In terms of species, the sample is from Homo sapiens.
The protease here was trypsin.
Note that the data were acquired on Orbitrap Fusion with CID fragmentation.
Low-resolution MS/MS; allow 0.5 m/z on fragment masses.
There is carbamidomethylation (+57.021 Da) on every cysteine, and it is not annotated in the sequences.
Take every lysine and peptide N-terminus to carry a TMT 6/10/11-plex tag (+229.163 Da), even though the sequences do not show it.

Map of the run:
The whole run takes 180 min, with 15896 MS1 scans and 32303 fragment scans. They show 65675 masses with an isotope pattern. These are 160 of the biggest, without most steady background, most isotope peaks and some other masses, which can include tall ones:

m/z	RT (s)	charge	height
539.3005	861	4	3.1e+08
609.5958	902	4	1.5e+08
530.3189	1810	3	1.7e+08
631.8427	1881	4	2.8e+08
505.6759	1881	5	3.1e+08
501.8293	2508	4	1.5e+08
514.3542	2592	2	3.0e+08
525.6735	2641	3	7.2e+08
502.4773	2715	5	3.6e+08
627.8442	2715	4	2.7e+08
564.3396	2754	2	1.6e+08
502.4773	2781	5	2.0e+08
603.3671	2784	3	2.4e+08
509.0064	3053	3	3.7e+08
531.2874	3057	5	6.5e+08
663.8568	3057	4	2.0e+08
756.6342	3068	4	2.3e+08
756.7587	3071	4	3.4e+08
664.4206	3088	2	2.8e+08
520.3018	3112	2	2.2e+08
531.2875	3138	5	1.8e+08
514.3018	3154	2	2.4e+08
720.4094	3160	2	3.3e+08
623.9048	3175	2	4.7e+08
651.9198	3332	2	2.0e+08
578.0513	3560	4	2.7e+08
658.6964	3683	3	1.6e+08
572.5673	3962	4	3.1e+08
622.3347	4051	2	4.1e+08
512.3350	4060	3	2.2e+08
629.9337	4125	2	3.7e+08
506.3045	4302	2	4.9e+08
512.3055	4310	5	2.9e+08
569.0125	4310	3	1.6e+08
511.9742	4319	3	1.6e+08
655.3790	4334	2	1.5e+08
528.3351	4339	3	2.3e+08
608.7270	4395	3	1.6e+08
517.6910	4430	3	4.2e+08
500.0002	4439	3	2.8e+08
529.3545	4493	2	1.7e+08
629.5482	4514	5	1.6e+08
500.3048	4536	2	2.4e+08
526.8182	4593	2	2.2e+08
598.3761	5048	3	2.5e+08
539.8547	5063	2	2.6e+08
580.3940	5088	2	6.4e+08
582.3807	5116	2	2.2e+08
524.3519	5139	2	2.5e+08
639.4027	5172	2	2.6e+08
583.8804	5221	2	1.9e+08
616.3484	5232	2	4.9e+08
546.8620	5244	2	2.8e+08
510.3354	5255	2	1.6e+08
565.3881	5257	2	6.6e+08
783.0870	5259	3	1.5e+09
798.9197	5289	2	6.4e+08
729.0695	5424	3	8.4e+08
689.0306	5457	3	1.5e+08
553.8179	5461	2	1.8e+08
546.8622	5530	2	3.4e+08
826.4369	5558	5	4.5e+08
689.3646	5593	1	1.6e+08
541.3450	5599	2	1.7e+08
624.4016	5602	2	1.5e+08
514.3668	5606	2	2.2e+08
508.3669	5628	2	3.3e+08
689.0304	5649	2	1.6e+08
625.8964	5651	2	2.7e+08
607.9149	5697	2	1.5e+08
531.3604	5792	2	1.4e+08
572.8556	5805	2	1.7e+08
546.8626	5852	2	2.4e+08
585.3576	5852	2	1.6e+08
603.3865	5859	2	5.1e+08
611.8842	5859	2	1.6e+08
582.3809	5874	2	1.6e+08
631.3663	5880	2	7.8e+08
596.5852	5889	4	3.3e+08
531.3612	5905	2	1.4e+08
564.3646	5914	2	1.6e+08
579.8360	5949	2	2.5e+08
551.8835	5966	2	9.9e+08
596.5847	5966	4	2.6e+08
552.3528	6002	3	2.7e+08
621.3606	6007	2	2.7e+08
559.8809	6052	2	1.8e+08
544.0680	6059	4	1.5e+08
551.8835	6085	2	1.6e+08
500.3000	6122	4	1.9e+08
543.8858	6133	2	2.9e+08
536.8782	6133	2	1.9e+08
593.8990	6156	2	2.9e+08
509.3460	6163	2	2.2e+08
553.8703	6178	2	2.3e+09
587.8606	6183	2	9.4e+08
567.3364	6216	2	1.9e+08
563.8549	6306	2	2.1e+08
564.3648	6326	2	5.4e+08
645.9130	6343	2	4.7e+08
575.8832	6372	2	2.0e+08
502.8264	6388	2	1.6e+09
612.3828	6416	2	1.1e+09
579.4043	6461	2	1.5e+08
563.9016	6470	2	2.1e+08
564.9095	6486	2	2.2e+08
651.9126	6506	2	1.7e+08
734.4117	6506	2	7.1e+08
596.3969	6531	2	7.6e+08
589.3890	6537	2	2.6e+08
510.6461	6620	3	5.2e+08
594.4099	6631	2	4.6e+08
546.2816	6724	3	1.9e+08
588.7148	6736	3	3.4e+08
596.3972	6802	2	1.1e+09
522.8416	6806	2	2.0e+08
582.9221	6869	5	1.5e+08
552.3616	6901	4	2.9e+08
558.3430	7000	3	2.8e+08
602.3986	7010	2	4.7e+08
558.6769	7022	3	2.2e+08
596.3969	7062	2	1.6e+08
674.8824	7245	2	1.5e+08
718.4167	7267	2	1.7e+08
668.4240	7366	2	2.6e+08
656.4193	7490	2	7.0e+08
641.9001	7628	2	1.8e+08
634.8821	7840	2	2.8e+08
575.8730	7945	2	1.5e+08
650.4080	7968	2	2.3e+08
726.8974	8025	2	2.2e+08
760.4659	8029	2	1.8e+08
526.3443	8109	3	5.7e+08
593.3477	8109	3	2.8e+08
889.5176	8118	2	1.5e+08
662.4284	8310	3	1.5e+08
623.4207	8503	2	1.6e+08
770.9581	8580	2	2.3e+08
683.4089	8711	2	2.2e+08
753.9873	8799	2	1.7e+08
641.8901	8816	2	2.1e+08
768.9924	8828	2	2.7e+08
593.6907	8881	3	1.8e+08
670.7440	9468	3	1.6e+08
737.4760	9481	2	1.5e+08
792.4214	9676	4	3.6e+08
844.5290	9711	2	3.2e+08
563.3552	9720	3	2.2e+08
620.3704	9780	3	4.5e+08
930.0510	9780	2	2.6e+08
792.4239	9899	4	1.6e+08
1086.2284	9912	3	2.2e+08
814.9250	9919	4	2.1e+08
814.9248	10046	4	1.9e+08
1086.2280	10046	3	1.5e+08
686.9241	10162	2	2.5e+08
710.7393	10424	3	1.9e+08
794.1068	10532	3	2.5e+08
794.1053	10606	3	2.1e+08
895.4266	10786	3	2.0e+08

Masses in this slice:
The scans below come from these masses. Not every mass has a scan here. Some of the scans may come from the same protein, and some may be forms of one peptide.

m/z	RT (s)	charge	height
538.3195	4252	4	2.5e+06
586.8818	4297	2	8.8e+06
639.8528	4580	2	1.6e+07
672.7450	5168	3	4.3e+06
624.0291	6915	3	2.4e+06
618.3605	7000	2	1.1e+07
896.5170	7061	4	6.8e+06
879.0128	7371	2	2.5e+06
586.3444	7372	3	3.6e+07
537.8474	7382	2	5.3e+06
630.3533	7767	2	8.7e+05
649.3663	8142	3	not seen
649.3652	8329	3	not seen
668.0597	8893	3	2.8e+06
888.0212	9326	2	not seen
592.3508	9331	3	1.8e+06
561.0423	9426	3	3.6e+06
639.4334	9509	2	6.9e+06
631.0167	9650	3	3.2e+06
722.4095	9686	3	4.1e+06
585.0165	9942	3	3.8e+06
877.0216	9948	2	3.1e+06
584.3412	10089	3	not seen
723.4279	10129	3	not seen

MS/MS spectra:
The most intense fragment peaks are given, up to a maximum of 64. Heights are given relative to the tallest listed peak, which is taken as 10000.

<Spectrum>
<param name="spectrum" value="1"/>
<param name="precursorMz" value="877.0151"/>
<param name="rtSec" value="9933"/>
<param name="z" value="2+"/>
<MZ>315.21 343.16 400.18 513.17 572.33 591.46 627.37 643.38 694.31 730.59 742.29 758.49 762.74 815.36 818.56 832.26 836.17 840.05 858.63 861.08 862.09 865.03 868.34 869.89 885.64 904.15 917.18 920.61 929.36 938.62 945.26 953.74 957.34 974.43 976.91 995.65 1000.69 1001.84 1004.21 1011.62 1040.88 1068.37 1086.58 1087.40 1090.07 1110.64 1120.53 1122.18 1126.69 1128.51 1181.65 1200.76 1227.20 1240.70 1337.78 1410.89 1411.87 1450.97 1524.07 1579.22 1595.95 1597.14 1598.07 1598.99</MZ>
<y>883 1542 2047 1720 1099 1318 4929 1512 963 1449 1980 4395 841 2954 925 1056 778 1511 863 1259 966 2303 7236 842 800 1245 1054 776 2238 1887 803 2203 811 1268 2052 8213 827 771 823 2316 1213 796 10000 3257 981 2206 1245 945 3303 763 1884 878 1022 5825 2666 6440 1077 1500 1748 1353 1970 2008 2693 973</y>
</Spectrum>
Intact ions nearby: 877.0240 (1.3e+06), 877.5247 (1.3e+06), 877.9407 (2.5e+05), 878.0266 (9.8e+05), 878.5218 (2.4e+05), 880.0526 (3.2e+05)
What each peak is:
a1 315.21
b1 343.16
b2 400.18
y6 572.33
b4 627.37
y7 643.38
b5 758.49
b6 815.36
precursor-H2O²⁺ 868.34
y10-H2O 920.61
y10 938.62
y11 995.65
b8 1011.62
b9 1110.64
y12 1126.69
b10 1181.65
y13 1240.70
b12 1337.78
y15 1410.89
y15 M+1 1411.87
b13 1450.97
Putative IDs:
#1 IGLNMGPVVAGVIGAR (prob. 90%)

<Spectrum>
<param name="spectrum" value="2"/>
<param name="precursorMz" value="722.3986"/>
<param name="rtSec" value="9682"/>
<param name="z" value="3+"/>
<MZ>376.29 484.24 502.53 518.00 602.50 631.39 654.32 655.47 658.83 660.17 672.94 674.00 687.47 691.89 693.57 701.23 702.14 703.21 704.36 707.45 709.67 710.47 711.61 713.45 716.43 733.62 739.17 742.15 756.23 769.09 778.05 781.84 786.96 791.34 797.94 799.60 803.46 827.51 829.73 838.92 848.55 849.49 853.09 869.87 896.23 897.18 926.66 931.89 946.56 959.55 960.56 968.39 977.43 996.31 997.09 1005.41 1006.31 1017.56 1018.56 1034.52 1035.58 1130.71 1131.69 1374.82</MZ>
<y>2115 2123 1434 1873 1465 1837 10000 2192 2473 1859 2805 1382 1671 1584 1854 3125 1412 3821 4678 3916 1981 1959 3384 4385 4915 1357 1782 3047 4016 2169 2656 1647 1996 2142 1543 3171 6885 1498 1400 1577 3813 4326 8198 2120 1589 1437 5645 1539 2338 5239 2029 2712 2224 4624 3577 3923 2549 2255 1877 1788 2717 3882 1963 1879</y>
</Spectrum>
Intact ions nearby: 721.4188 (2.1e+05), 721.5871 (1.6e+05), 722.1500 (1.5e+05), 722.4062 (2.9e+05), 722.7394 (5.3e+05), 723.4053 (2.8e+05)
What each peak is:
y9²⁺ 518.00
y6 654.32
y6 M+1 655.47
precursor-H2O³⁺ 716.43
b11²⁺ 756.23
y7 791.34
y8 848.55
y15²⁺ 869.87
b15²⁺ 946.56
b16²⁺ 996.31
y9 1034.52
b10 1374.82
Putative IDs:
#1 VVMQ(deam)LCGLWGHPVLAVR (prob. 35%)
#2 VVMQLCGLWGHPVLAVR at M+1 (prob. 5%)
#3 none of these (prob. 60%)
Deamidation and a 13C precursor both add about 1 Da.

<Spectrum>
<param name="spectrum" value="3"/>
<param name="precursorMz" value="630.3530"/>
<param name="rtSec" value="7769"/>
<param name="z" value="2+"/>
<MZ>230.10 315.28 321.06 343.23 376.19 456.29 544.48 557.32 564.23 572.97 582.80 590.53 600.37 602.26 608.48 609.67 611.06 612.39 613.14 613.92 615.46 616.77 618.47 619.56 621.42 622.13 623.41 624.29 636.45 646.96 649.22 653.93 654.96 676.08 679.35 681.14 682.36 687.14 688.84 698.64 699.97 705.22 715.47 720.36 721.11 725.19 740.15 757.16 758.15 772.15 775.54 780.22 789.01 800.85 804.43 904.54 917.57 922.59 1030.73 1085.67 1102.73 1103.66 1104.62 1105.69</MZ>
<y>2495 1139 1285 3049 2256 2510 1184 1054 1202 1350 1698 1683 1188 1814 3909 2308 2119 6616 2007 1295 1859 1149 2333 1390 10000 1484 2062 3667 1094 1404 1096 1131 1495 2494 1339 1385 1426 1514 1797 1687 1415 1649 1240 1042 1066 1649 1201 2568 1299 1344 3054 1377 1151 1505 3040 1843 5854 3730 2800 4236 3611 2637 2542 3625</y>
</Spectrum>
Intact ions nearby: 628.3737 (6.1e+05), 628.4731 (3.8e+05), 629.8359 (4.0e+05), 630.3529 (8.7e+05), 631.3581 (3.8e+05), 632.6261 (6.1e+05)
What each peak is:
a1 315.28
b1 343.23
b2 456.29
b3 557.32
precursor-H2O²⁺ 621.42
b5 775.54
y6 804.43
b6-H2O 904.54
y7 917.57
b6 922.59
b7 1085.67
Putative IDs:
#1 LLTMSFYR (prob. 99%)

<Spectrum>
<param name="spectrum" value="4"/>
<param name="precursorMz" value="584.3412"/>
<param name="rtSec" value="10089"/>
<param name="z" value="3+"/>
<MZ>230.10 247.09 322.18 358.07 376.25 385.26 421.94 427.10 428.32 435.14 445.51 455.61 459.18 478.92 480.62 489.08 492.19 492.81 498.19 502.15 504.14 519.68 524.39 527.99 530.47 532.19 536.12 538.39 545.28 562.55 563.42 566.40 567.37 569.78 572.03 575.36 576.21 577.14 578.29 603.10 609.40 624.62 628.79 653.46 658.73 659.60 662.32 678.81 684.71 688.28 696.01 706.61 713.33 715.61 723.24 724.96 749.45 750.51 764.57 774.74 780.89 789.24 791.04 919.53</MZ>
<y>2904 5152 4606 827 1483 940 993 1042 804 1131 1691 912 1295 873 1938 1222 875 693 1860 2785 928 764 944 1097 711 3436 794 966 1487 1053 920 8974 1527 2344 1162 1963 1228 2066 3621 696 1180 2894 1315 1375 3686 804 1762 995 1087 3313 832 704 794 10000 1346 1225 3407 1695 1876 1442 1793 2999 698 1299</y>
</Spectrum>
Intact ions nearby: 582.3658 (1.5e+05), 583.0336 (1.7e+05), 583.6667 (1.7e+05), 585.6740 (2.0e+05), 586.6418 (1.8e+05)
What each peak is:
y2 322.18
y3 435.14
b7²⁺ 445.51
y9²⁺ 489.08
b2 492.19
b8-H2O²⁺ 492.81
y4-H2O 530.47
y10²⁺ 532.19
b9-H2O²⁺ 536.12
b9²⁺ 545.28
precursor-H2O³⁺ 578.29
b11²⁺ 658.73
y5 662.32
b4 688.28
b12-H2O²⁺ 706.61
b12²⁺ 715.61
y6 749.45
y6 M+1 750.51
b13²⁺ 789.24
y8 919.53
Putative IDs:
#1 VYPVSGGLSNLLFR (prob. 99%)

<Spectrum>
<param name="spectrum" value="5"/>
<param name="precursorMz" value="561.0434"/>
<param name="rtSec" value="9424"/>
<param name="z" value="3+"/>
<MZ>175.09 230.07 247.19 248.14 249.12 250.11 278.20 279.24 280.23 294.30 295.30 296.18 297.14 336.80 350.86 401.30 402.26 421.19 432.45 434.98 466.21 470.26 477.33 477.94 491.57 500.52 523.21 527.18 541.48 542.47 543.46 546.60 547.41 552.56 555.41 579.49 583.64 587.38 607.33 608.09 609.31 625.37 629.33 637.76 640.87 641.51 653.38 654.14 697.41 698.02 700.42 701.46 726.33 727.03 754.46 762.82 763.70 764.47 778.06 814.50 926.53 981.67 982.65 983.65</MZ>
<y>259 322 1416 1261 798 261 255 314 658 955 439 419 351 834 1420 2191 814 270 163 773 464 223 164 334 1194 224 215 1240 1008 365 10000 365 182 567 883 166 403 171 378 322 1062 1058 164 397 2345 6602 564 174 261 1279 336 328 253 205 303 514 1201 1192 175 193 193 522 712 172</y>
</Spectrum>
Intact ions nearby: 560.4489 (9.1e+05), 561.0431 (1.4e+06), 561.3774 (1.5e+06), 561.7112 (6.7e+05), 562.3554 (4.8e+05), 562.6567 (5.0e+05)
What each peak is:
y1 175.09
b1²⁺ 294.30
y6²⁺ or b2²⁺ 350.86
y3 401.30
y3 M+1 402.26
b5²⁺ or y9²⁺ 491.57
b6²⁺ 527.18
precursor-H2O³⁺ 555.41
b7²⁺ 583.64
b1 587.38
y5 629.33
b8²⁺ 640.87
b9²⁺ 697.41
Putative IDs:
#1 KLPAIALDLLR (prob. 99%)

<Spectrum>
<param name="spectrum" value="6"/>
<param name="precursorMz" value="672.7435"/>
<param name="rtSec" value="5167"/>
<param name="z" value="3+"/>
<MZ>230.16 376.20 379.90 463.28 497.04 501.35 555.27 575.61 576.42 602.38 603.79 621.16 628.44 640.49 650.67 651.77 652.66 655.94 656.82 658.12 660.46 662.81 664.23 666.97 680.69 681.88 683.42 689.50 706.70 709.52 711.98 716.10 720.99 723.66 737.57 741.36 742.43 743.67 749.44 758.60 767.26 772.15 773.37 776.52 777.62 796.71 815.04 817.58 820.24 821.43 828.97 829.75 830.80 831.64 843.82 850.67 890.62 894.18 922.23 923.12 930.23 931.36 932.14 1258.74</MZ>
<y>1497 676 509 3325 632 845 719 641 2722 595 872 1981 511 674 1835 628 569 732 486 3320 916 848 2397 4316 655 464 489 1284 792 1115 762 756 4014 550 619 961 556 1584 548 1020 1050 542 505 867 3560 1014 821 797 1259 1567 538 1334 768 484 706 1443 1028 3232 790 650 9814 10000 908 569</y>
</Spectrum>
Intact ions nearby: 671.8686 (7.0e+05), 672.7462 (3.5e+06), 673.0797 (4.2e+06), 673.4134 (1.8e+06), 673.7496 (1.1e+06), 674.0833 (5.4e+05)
What each peak is:
y1 376.20
y2 463.28
b3 501.35
y3 576.42
b4 602.38
b10²⁺ or y10-H2O²⁺ 621.16
b11²⁺ 664.23
precursor-H2O³⁺ 666.97
y4 689.50
b12-H2O²⁺ 711.98
b12²⁺ 720.99
y12-H2O²⁺ 749.44
y12²⁺ or b5 758.60
y5 776.52
b13²⁺ 777.62
y13²⁺ 815.04
b14²⁺ 821.43
y14²⁺ 850.67
y6 890.62
y10 1258.74
Putative IDs:
#1 SAITRPTAVNSLISK (prob. 99%)

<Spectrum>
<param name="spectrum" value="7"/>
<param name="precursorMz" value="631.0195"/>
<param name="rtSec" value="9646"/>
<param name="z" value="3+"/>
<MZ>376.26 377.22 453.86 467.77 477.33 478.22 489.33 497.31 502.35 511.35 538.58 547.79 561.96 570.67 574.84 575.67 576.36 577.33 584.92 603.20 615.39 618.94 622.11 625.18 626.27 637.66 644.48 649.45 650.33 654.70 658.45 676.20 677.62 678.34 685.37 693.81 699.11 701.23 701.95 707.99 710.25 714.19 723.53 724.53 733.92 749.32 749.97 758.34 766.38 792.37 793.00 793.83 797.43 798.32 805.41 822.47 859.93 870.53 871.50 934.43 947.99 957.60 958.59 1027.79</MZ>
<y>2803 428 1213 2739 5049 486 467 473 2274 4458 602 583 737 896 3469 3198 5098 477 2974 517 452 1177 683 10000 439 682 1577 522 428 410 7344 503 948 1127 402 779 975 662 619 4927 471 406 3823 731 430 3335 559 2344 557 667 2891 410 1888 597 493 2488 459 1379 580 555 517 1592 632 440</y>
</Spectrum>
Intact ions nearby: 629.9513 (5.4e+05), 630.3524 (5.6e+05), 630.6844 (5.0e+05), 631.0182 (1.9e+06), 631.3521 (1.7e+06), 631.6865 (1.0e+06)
What each peak is:
y1 376.26
b5²⁺ 467.77
y2 477.33
y2 M+1 478.22
b6-H2O²⁺ 502.35
b6²⁺ 511.35
y7²⁺ 547.79
y3 576.36
y3 M+1 577.33
b7²⁺ 584.92
precursor-H2O³⁺ 625.18
b8²⁺ 658.45
y9²⁺ 678.34
b9-H2O²⁺ 699.11
b9²⁺ 707.99
y4 723.53
y4 M+1 724.53
b10²⁺ or y10²⁺ 758.34
b4 797.43
b4 M+1 798.32
y5 870.53
y5 M+1 871.50
b5 934.43
y6 957.60
y6 M+1 958.59
Putative IDs:
#1 FCLFHSFFVTK (prob. 90%)

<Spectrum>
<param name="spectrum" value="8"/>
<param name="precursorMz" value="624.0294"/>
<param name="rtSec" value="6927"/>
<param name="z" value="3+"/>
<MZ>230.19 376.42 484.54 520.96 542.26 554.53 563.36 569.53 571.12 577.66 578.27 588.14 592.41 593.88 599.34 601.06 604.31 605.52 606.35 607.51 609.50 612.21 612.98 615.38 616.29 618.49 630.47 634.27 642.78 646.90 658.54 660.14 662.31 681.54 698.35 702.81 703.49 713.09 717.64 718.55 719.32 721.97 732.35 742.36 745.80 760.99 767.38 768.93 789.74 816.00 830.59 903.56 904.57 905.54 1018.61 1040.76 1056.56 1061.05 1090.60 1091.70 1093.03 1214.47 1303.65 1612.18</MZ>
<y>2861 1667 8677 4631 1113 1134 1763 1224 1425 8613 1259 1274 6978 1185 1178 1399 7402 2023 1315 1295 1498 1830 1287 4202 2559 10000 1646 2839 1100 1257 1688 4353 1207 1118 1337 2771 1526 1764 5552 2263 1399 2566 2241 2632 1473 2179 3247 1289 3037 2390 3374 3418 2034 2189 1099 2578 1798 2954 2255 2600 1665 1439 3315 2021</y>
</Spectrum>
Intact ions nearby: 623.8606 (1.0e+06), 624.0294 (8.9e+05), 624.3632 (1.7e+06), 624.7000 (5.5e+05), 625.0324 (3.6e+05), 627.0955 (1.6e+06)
What each peak is:
y1 376.42
b7²⁺ 484.54
y6²⁺ 520.96
b8²⁺ 577.66
y3 604.31
precursor-H2O³⁺ 618.49
b9²⁺ 634.27
a5 703.49
y4 717.64
y4 M+1 718.55
y10²⁺ 742.36
b6 830.59
y5 903.56
y5 M+1 904.57
y6 1040.76
Putative IDs:
#1 TGPFVVHWLNNK (prob. 99%)

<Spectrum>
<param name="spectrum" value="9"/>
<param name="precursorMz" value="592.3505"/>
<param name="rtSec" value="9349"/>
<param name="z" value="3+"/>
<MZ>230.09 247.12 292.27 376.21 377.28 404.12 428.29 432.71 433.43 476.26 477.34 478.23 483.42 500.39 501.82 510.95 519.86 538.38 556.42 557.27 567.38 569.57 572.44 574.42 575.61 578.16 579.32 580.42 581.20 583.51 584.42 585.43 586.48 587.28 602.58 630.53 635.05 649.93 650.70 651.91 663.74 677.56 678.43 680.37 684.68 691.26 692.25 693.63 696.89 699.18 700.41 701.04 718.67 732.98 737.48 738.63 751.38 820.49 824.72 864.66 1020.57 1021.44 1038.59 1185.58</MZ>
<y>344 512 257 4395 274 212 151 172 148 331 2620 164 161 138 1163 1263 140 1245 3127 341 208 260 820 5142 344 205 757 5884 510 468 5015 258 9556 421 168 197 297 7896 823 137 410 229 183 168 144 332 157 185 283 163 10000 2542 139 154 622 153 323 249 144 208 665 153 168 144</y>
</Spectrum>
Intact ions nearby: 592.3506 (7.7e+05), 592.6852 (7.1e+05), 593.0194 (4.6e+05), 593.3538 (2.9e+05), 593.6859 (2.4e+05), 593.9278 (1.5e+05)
What each peak is:
y1 376.21
y1 M+1 377.28
b7²⁺ 476.26
y2 477.34
y2 M+1 478.23
b8-H2O²⁺ 510.95
y3-H2O 572.44
b3 579.32
b9-H2O²⁺ 584.42
precursor-H2O³⁺ 586.48
b10²⁺ 649.93
b11²⁺ 700.41
y4 737.48
y4 M+1 738.63
b5 751.38
b6 864.66
b8-H2O 1020.57
b8-H2O M+1 1021.44
b8 1038.59
Putative IDs:
#1 VYSTALSSFLTK (prob. 99%)

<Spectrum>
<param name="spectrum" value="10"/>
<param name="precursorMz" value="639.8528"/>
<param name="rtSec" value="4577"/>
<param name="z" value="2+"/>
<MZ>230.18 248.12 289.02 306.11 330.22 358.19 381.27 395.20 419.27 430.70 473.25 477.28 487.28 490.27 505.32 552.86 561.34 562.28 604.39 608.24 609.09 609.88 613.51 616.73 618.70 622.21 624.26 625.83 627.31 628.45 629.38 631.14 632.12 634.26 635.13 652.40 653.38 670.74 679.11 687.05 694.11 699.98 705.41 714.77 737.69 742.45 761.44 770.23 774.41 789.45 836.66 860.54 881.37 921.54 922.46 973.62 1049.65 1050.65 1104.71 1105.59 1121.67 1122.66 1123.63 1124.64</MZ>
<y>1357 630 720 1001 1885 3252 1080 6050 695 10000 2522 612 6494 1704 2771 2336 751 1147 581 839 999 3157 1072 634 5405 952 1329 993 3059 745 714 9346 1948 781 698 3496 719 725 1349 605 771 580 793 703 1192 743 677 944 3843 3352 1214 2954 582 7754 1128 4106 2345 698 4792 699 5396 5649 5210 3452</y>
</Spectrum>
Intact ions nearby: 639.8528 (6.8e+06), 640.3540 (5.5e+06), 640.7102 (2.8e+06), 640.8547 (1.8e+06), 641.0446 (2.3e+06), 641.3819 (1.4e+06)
What each peak is:
y2 306.11
a1 330.22
b1 358.19
b4²⁺ 395.20
y3 419.27
y4-NH3 473.25
a2 477.28
b2-H2O or b6²⁺ 487.28
y4 490.27
b2 505.32
b7²⁺ 552.86
a3 624.26
y5 627.31
y5 M+1 628.45
precursor-H2O²⁺ 631.14
b3-H2O 634.26
b3 652.40
b3 M+1 653.38
a4 761.44
y6 774.41
b4 789.45
b5 860.54
y7 921.54
y7 M+1 922.46
b6 973.62
b7 1104.71
b7 M+1 1105.59
Putative IDs:
#1 QFFHAIMR (prob. 99%)

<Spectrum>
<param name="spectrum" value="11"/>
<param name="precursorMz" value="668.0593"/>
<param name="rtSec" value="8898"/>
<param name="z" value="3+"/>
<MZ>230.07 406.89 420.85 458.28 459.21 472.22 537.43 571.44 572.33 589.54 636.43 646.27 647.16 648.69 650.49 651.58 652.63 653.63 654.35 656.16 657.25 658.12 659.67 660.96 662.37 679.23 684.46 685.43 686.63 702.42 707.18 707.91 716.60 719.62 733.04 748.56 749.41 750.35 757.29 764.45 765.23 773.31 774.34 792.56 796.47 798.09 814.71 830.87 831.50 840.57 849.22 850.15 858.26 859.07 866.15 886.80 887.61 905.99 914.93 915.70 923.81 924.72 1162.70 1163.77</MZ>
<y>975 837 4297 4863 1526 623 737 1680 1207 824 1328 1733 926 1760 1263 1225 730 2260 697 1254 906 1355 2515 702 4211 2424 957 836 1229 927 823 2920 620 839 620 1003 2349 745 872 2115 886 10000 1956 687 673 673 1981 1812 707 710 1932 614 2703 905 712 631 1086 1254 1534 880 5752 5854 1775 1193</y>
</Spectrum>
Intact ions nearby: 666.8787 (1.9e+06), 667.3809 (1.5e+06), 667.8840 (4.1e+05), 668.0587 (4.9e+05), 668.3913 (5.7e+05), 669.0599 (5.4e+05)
What each peak is:
b5²⁺ 420.85
b2 458.28
b2 M+1 459.21
b3 571.44
y5 589.54
y6 646.27
y6 M+1 647.16
precursor-H2O³⁺ 662.37
b10²⁺ 679.23
b4 684.46
y13²⁺ 716.60
y14²⁺ 773.31
b13²⁺ 814.71
y15²⁺ 830.87
b5 840.57
b14-H2O²⁺ 849.22
b14²⁺ 858.26
b15²⁺ 914.93
y11 1162.70
y11 M+1 1163.77
Putative IDs:
#1 LDLIRPGSFQGLTSLR (prob. 99%)

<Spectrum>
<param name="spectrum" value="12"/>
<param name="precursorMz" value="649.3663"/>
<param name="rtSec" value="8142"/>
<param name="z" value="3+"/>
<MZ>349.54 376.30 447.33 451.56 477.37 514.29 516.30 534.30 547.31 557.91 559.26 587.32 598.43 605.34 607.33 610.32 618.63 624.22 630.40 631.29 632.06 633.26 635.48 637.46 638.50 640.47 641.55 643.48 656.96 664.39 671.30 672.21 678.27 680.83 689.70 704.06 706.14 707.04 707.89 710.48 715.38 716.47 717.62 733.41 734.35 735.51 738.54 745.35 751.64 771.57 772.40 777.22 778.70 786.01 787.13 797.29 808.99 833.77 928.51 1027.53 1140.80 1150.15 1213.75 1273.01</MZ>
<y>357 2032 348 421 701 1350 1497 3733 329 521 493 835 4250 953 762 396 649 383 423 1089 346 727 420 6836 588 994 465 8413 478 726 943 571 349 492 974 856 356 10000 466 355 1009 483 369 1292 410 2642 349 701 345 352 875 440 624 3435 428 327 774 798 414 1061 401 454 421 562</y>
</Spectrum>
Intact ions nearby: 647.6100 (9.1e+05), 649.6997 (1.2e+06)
What each peak is:
y1 376.30
y2 477.37
b7²⁺ 514.29
y3-H2O 516.30
y3 534.30
b8²⁺ 557.91
y4-H2O 587.32
b9-H2O²⁺ 598.43
y4 605.34
b9²⁺ 607.33
precursor-H2O³⁺ 643.48
b10²⁺ 671.30
b11²⁺ 707.04
b4 710.48
y5-H2O 715.38
y5 733.41
y5 M+1 734.35
b12²⁺ 735.51
b13²⁺ 786.01
b6 928.51
b7 1027.53
b9 1213.75
Putative IDs:
#1 GIYFSMVSVQAGTK (prob. 99%)

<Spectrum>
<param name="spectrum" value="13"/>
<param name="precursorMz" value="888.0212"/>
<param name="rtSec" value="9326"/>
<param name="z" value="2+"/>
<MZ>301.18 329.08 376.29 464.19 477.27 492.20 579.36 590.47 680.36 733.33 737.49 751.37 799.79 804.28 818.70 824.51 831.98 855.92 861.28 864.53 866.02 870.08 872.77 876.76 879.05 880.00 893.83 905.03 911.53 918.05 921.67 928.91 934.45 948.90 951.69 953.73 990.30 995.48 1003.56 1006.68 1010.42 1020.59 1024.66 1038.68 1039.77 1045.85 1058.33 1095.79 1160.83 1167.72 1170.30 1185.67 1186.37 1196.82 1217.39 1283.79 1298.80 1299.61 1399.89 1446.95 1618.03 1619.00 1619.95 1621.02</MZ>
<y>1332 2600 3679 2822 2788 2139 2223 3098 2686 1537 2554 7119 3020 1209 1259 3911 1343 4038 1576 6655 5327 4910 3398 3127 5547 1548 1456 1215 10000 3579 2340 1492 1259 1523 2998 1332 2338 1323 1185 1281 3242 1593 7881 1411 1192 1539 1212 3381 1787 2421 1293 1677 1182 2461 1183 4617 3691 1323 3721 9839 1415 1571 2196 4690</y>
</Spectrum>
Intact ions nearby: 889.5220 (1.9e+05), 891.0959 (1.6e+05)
The same neutral mass as scan 9, in a different charge state and at about the same time. Shared peaks include scan 9's b3, b5, b6, b8, y1, y2 and y4.
What each peak is:
a1 301.18
y1 376.29
y2 477.27
b2 492.20
b3 579.36
y3 590.47
b4 680.36
y4 737.49
b5 751.37
y5 824.51
b6 864.53
precursor-H2O²⁺ 879.05
y6 911.53
b7 951.69
y7-H2O 1006.68
b8-H2O 1020.59
y7 1024.66
b8 1038.68
y8 1095.79
b9-H2O 1167.72
b9 1185.67
y9 1196.82
y10 1283.79
b10 1298.80
b10 M+1 1299.61
b11 1399.89
y11 1446.95
Putative IDs:
#1 VYSTALSSFLTK (prob. 99%)

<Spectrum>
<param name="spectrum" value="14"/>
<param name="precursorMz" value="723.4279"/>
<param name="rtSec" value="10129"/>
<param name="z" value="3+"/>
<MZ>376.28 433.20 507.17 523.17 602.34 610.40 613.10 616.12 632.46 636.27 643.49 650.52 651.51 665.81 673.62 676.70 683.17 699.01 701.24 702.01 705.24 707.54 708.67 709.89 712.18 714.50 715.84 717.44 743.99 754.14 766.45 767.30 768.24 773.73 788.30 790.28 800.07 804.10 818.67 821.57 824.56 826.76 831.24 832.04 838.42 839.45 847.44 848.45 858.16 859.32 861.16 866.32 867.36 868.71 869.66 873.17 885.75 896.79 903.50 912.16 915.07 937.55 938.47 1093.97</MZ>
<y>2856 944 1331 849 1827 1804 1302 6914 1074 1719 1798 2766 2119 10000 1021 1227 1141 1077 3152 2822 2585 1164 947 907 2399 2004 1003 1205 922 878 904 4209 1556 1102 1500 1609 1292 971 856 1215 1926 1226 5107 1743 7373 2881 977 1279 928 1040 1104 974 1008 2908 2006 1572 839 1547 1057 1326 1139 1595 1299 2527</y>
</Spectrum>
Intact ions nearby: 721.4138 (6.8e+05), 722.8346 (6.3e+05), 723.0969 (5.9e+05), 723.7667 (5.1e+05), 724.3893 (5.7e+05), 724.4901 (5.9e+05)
What each peak is:
y1 376.28
y2 507.17
b9²⁺ 616.12
y3 636.27
y9²⁺ 650.52
b10²⁺ 665.81
b11²⁺ 701.24
precursor-H2O³⁺ 717.44
b12²⁺ 766.45
y4 767.30
y4 M+1 768.24
y12²⁺ 800.07
b13²⁺ 831.24
y5 838.42
y5 M+1 839.45
b6 868.71
b6 M+1 869.66
b14²⁺ 896.79
y6 937.55
Putative IDs:
#1 LLLSVLPQHVAMEMK at M+1 (prob. 85%)
#2 none of these (prob. 15%)

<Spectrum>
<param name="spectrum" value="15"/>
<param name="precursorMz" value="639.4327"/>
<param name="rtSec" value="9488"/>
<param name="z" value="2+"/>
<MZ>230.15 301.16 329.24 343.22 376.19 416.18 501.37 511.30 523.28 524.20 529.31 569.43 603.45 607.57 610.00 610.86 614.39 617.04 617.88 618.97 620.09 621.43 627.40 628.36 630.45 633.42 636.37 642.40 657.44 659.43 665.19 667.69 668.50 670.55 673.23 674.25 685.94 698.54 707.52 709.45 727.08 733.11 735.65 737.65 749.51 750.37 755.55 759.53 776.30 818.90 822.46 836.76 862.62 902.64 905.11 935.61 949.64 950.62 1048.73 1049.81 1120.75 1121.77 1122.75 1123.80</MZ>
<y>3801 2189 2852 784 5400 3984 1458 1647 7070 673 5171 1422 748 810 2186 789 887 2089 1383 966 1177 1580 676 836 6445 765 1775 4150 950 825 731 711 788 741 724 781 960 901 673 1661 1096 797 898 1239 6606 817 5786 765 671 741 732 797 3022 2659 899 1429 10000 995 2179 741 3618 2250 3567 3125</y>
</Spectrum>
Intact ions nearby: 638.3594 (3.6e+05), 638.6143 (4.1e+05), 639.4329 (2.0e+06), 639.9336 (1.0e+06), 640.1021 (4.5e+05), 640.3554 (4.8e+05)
What each peak is:
a1 301.16
b1 329.24
y1 376.19
b2 416.18
a3 501.37
b3-H2O 511.30
y2 523.28
y2 M+1 524.20
b3 529.31
a4 614.39
precursor-H2O²⁺ 630.45
y3 636.37
b4 642.40
y4 749.51
y4 M+1 750.37
b5 755.55
y5 862.62
b6 902.64
y6 949.64
y6 M+1 950.62
Putative IDs:
#1 VSILLFK (prob. 50%)
#2 VSLLIFK (prob. 50%)
Leucine and isoleucine cannot be told apart here.

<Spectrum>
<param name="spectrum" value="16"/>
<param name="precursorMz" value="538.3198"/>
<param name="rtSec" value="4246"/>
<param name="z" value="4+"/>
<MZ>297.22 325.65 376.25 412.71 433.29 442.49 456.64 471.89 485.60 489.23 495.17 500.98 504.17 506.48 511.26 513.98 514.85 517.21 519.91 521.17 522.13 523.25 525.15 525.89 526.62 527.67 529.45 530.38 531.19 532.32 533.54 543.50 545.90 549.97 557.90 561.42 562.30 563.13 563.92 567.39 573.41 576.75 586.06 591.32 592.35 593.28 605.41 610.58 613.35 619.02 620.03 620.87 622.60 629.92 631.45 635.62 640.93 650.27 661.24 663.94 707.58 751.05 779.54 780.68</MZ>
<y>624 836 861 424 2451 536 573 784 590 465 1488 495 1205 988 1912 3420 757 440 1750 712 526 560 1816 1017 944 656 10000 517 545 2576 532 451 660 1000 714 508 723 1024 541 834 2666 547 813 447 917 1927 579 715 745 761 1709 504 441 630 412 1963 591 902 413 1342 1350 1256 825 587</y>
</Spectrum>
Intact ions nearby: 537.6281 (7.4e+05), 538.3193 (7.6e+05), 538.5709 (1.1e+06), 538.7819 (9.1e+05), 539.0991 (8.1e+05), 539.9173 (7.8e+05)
What each peak is:
y4²⁺ 325.65
y1 376.25
y2 433.29
b6²⁺ 529.45
b7²⁺ 586.06
y3 593.28
b8²⁺ 635.62
y4 650.27
b9²⁺ 663.94
b10²⁺ 707.58
b11²⁺ 751.05
b12²⁺ 779.54
Putative IDs:
#1 KGQTLALVGSSGCGK (prob. 99%)

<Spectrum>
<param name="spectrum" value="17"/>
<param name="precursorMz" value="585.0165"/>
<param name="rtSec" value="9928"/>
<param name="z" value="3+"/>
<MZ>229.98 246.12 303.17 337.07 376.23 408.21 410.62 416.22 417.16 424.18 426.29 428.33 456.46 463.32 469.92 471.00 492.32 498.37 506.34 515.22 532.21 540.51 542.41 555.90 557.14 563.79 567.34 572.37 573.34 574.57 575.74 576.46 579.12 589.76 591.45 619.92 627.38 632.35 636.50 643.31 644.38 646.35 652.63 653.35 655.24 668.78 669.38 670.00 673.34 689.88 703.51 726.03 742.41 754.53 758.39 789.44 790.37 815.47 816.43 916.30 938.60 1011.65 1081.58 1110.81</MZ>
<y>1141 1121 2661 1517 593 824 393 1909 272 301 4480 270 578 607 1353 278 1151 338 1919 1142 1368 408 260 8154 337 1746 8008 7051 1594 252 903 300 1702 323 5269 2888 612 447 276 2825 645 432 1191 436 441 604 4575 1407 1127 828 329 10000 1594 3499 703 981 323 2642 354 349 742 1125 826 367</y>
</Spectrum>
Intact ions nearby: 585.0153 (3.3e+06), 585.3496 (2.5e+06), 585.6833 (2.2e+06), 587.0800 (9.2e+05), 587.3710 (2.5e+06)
The same neutral mass as scan 1, in a different charge state and at about the same time. The peaks in common include that scan's b4, b5, b6, b8, y6, y7 and y10.
What each peak is:
y2 246.12
y3 303.17
b6²⁺ 408.21
y4 416.22
y4 M+1 417.16
y10²⁺ 469.92
b8²⁺ 506.34
y5 515.22
b9²⁺ 555.90
y12²⁺ 563.79
y6 572.37
y6 M+1 573.34
precursor-H2O³⁺ 579.12
b10²⁺ 591.45
b11²⁺ 619.92
b4 627.38
y7 643.31
y7 M+1 644.38
b12²⁺ 669.38
b13²⁺ 726.03
y8 742.41
b14²⁺ 754.53
b5 758.39
b6 815.47
b6 M+1 816.43
y10 938.60
b8 1011.65
Putative IDs:
#1 IGLNMGPVVAGVIGAR (prob. 99%)

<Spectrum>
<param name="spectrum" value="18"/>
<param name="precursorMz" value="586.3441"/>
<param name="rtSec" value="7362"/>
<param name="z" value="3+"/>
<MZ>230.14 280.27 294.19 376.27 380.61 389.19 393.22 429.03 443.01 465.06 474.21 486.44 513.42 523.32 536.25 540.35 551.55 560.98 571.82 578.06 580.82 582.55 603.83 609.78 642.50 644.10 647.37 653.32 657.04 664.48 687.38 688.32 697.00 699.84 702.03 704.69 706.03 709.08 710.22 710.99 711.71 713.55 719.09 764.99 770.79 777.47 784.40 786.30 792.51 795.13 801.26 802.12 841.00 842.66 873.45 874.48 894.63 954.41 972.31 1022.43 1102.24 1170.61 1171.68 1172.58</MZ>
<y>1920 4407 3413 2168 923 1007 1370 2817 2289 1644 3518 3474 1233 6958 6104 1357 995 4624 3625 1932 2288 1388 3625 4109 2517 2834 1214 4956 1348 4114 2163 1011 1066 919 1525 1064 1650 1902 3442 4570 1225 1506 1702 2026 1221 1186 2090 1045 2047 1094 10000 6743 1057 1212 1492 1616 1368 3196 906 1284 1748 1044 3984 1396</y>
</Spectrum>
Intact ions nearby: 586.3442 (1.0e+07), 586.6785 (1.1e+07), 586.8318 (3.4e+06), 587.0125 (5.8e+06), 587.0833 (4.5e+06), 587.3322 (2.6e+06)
What each peak is:
b1²⁺ 294.19
b4²⁺ 443.01
b5²⁺ 486.44
b6²⁺ 536.25
y4 540.35
b7²⁺ 609.78
b8-H2O²⁺ 644.10
b8²⁺ 653.32
y5 687.38
y5 M+1 688.32
y6 786.30
y7 873.45
y8 972.31
y10 1170.61
Putative IDs:
#1 KPTVSVFSMFR (prob. 99%)

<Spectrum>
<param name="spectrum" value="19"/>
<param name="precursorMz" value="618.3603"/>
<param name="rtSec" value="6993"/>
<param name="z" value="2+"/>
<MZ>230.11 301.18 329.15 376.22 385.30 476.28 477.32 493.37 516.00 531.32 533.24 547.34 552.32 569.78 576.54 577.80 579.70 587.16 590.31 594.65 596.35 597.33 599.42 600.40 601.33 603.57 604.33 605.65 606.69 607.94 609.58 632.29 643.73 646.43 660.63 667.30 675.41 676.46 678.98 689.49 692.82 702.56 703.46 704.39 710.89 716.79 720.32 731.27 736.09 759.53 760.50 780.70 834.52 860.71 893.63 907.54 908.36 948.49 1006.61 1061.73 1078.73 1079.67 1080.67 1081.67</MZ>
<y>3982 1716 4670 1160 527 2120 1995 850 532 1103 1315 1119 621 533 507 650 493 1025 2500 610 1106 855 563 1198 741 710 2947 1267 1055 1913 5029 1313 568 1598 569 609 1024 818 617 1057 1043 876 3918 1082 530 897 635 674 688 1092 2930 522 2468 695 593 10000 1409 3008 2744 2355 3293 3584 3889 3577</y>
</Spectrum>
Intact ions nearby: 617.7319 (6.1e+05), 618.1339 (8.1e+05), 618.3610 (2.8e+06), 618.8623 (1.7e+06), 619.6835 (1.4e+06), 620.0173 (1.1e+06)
What each peak is:
a1 301.18
b1 329.15
y3-NH3 385.30
b2 476.28
y4 533.24
b3 604.33
precursor-H2O²⁺ 609.58
y5 632.29
a4 675.41
b4 703.46
b4 M+1 704.39
y6 760.50
b5 834.52
y7 907.54
y7 M+1 908.36
b6 948.49
b7 1061.73
Putative IDs:
#1 VFQVMNLR (prob. 99%)

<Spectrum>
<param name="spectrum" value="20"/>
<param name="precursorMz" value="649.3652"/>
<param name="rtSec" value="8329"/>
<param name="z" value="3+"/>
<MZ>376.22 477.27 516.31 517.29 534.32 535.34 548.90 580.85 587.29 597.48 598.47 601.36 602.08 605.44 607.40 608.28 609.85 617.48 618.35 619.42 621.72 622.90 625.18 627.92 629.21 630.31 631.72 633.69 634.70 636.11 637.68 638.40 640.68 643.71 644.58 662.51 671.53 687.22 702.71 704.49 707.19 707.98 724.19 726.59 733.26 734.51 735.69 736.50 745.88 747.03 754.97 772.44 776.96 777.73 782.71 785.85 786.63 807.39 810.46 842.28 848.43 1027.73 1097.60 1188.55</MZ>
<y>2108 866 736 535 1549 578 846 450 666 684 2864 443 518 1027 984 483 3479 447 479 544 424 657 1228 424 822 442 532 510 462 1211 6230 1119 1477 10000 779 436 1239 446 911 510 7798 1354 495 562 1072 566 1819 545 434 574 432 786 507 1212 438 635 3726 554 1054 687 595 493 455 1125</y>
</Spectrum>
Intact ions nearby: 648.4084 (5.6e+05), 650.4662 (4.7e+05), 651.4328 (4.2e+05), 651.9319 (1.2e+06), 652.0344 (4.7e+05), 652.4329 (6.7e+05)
The same precursor as scan 12, but 3 min later. Recurring here: scan 12's b11²⁺, b12²⁺, b13²⁺, y1, y2, y3, y4 and y5.
What each peak is:
y1 376.22
y2 477.27
y3-H2O 516.31
y3 534.32
b8-H2O²⁺ 548.90
y4-H2O 587.29
b9-H2O²⁺ 598.47
y4 605.44
b9²⁺ 607.40
y10-H2O²⁺ 609.85
precursor-H2O³⁺ 643.71
b10²⁺ 671.53
b11²⁺ 707.19
y5 733.26
b12²⁺ 735.69
b13²⁺ 785.85
Putative IDs:
#1 GIYFSMVSVQAGTK (prob. 99%)

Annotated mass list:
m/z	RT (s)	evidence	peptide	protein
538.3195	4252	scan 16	KGQTLALVGSSGCGK	ABCB1 (or a close relative)
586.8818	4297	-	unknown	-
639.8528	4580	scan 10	QFFHAIMR	ABCB1
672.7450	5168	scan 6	SAITRPTAVNSLISK	UFL1
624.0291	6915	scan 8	TGPFVVHWLNNK	DMXL1
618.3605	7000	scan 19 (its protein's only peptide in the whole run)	VFQVMNLR	IFIT2 (rests on one peptide)
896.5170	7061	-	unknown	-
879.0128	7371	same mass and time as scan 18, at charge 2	KPTVSVFSMFR	ABCB1
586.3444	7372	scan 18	KPTVSVFSMFR	ABCB1
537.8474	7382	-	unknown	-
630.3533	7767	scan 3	LLTMSFYR	PLD2
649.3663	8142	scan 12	GIYFSMVSVQAGTK	ABCB1
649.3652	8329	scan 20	GIYFSMVSVQAGTK	ABCB1
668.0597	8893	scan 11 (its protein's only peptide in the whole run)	LDLIRPGSFQGLTSLR	LRRC4B (rests on one peptide)
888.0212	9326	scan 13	VYSTALSSFLTK	MYBBP1A
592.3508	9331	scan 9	VYSTALSSFLTK	MYBBP1A
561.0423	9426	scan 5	KLPAIALDLLR	MYBBP1A
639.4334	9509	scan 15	VSILLFK (I or L uncertain)	PLD2 (or a close relative)
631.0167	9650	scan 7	FCLFHSFFVTK	MYBBP1A
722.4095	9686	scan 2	VVMQ(deam)LCGLWGHPVLAVR (only a guess)	DENND4C, if the peptide is right
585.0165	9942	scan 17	IGLNMGPVVAGVIGAR	ADCY6
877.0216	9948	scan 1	IGLNMGPVVAGVIGAR	ADCY6
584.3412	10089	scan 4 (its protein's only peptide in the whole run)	VYPVSGGLSNLLFR	CHKB (rests on one peptide)
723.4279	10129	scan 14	LLLSVLPQHVAMEMK at M+1	ADCY6

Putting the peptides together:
- Scans 1, 14 and 17: 2 peptides of Adenylate cyclase type 6 (ADCY6, O43306). These scans cover residues 341-355 and 1085-1100 of its 1168 residues.
- Scans 3 and 15: 2 peptides of Phospholipase D2 (PLD2, O14939). These scans cover residues 173-180 and 397-403 of its 933 residues. 1 of the peptides could also come from a close relative.
- Scans 5, 7, 9 and 13: 3 peptides of Myb-binding protein 1A (MYBBP1A, Q9BQG0). These scans cover residues 263-273, 478-488 and 977-988 of its 1328 residues.
- Scans 10, 12, 16, 18 and 20: 4 peptides of ATP-dependent translocase ABCB1 (ABCB1, P08183). These scans cover residues 31-41, 150-157, 1062-1076 and 1265-1278 of its 1280 residues. 1 of the peptides could also come from a close relative.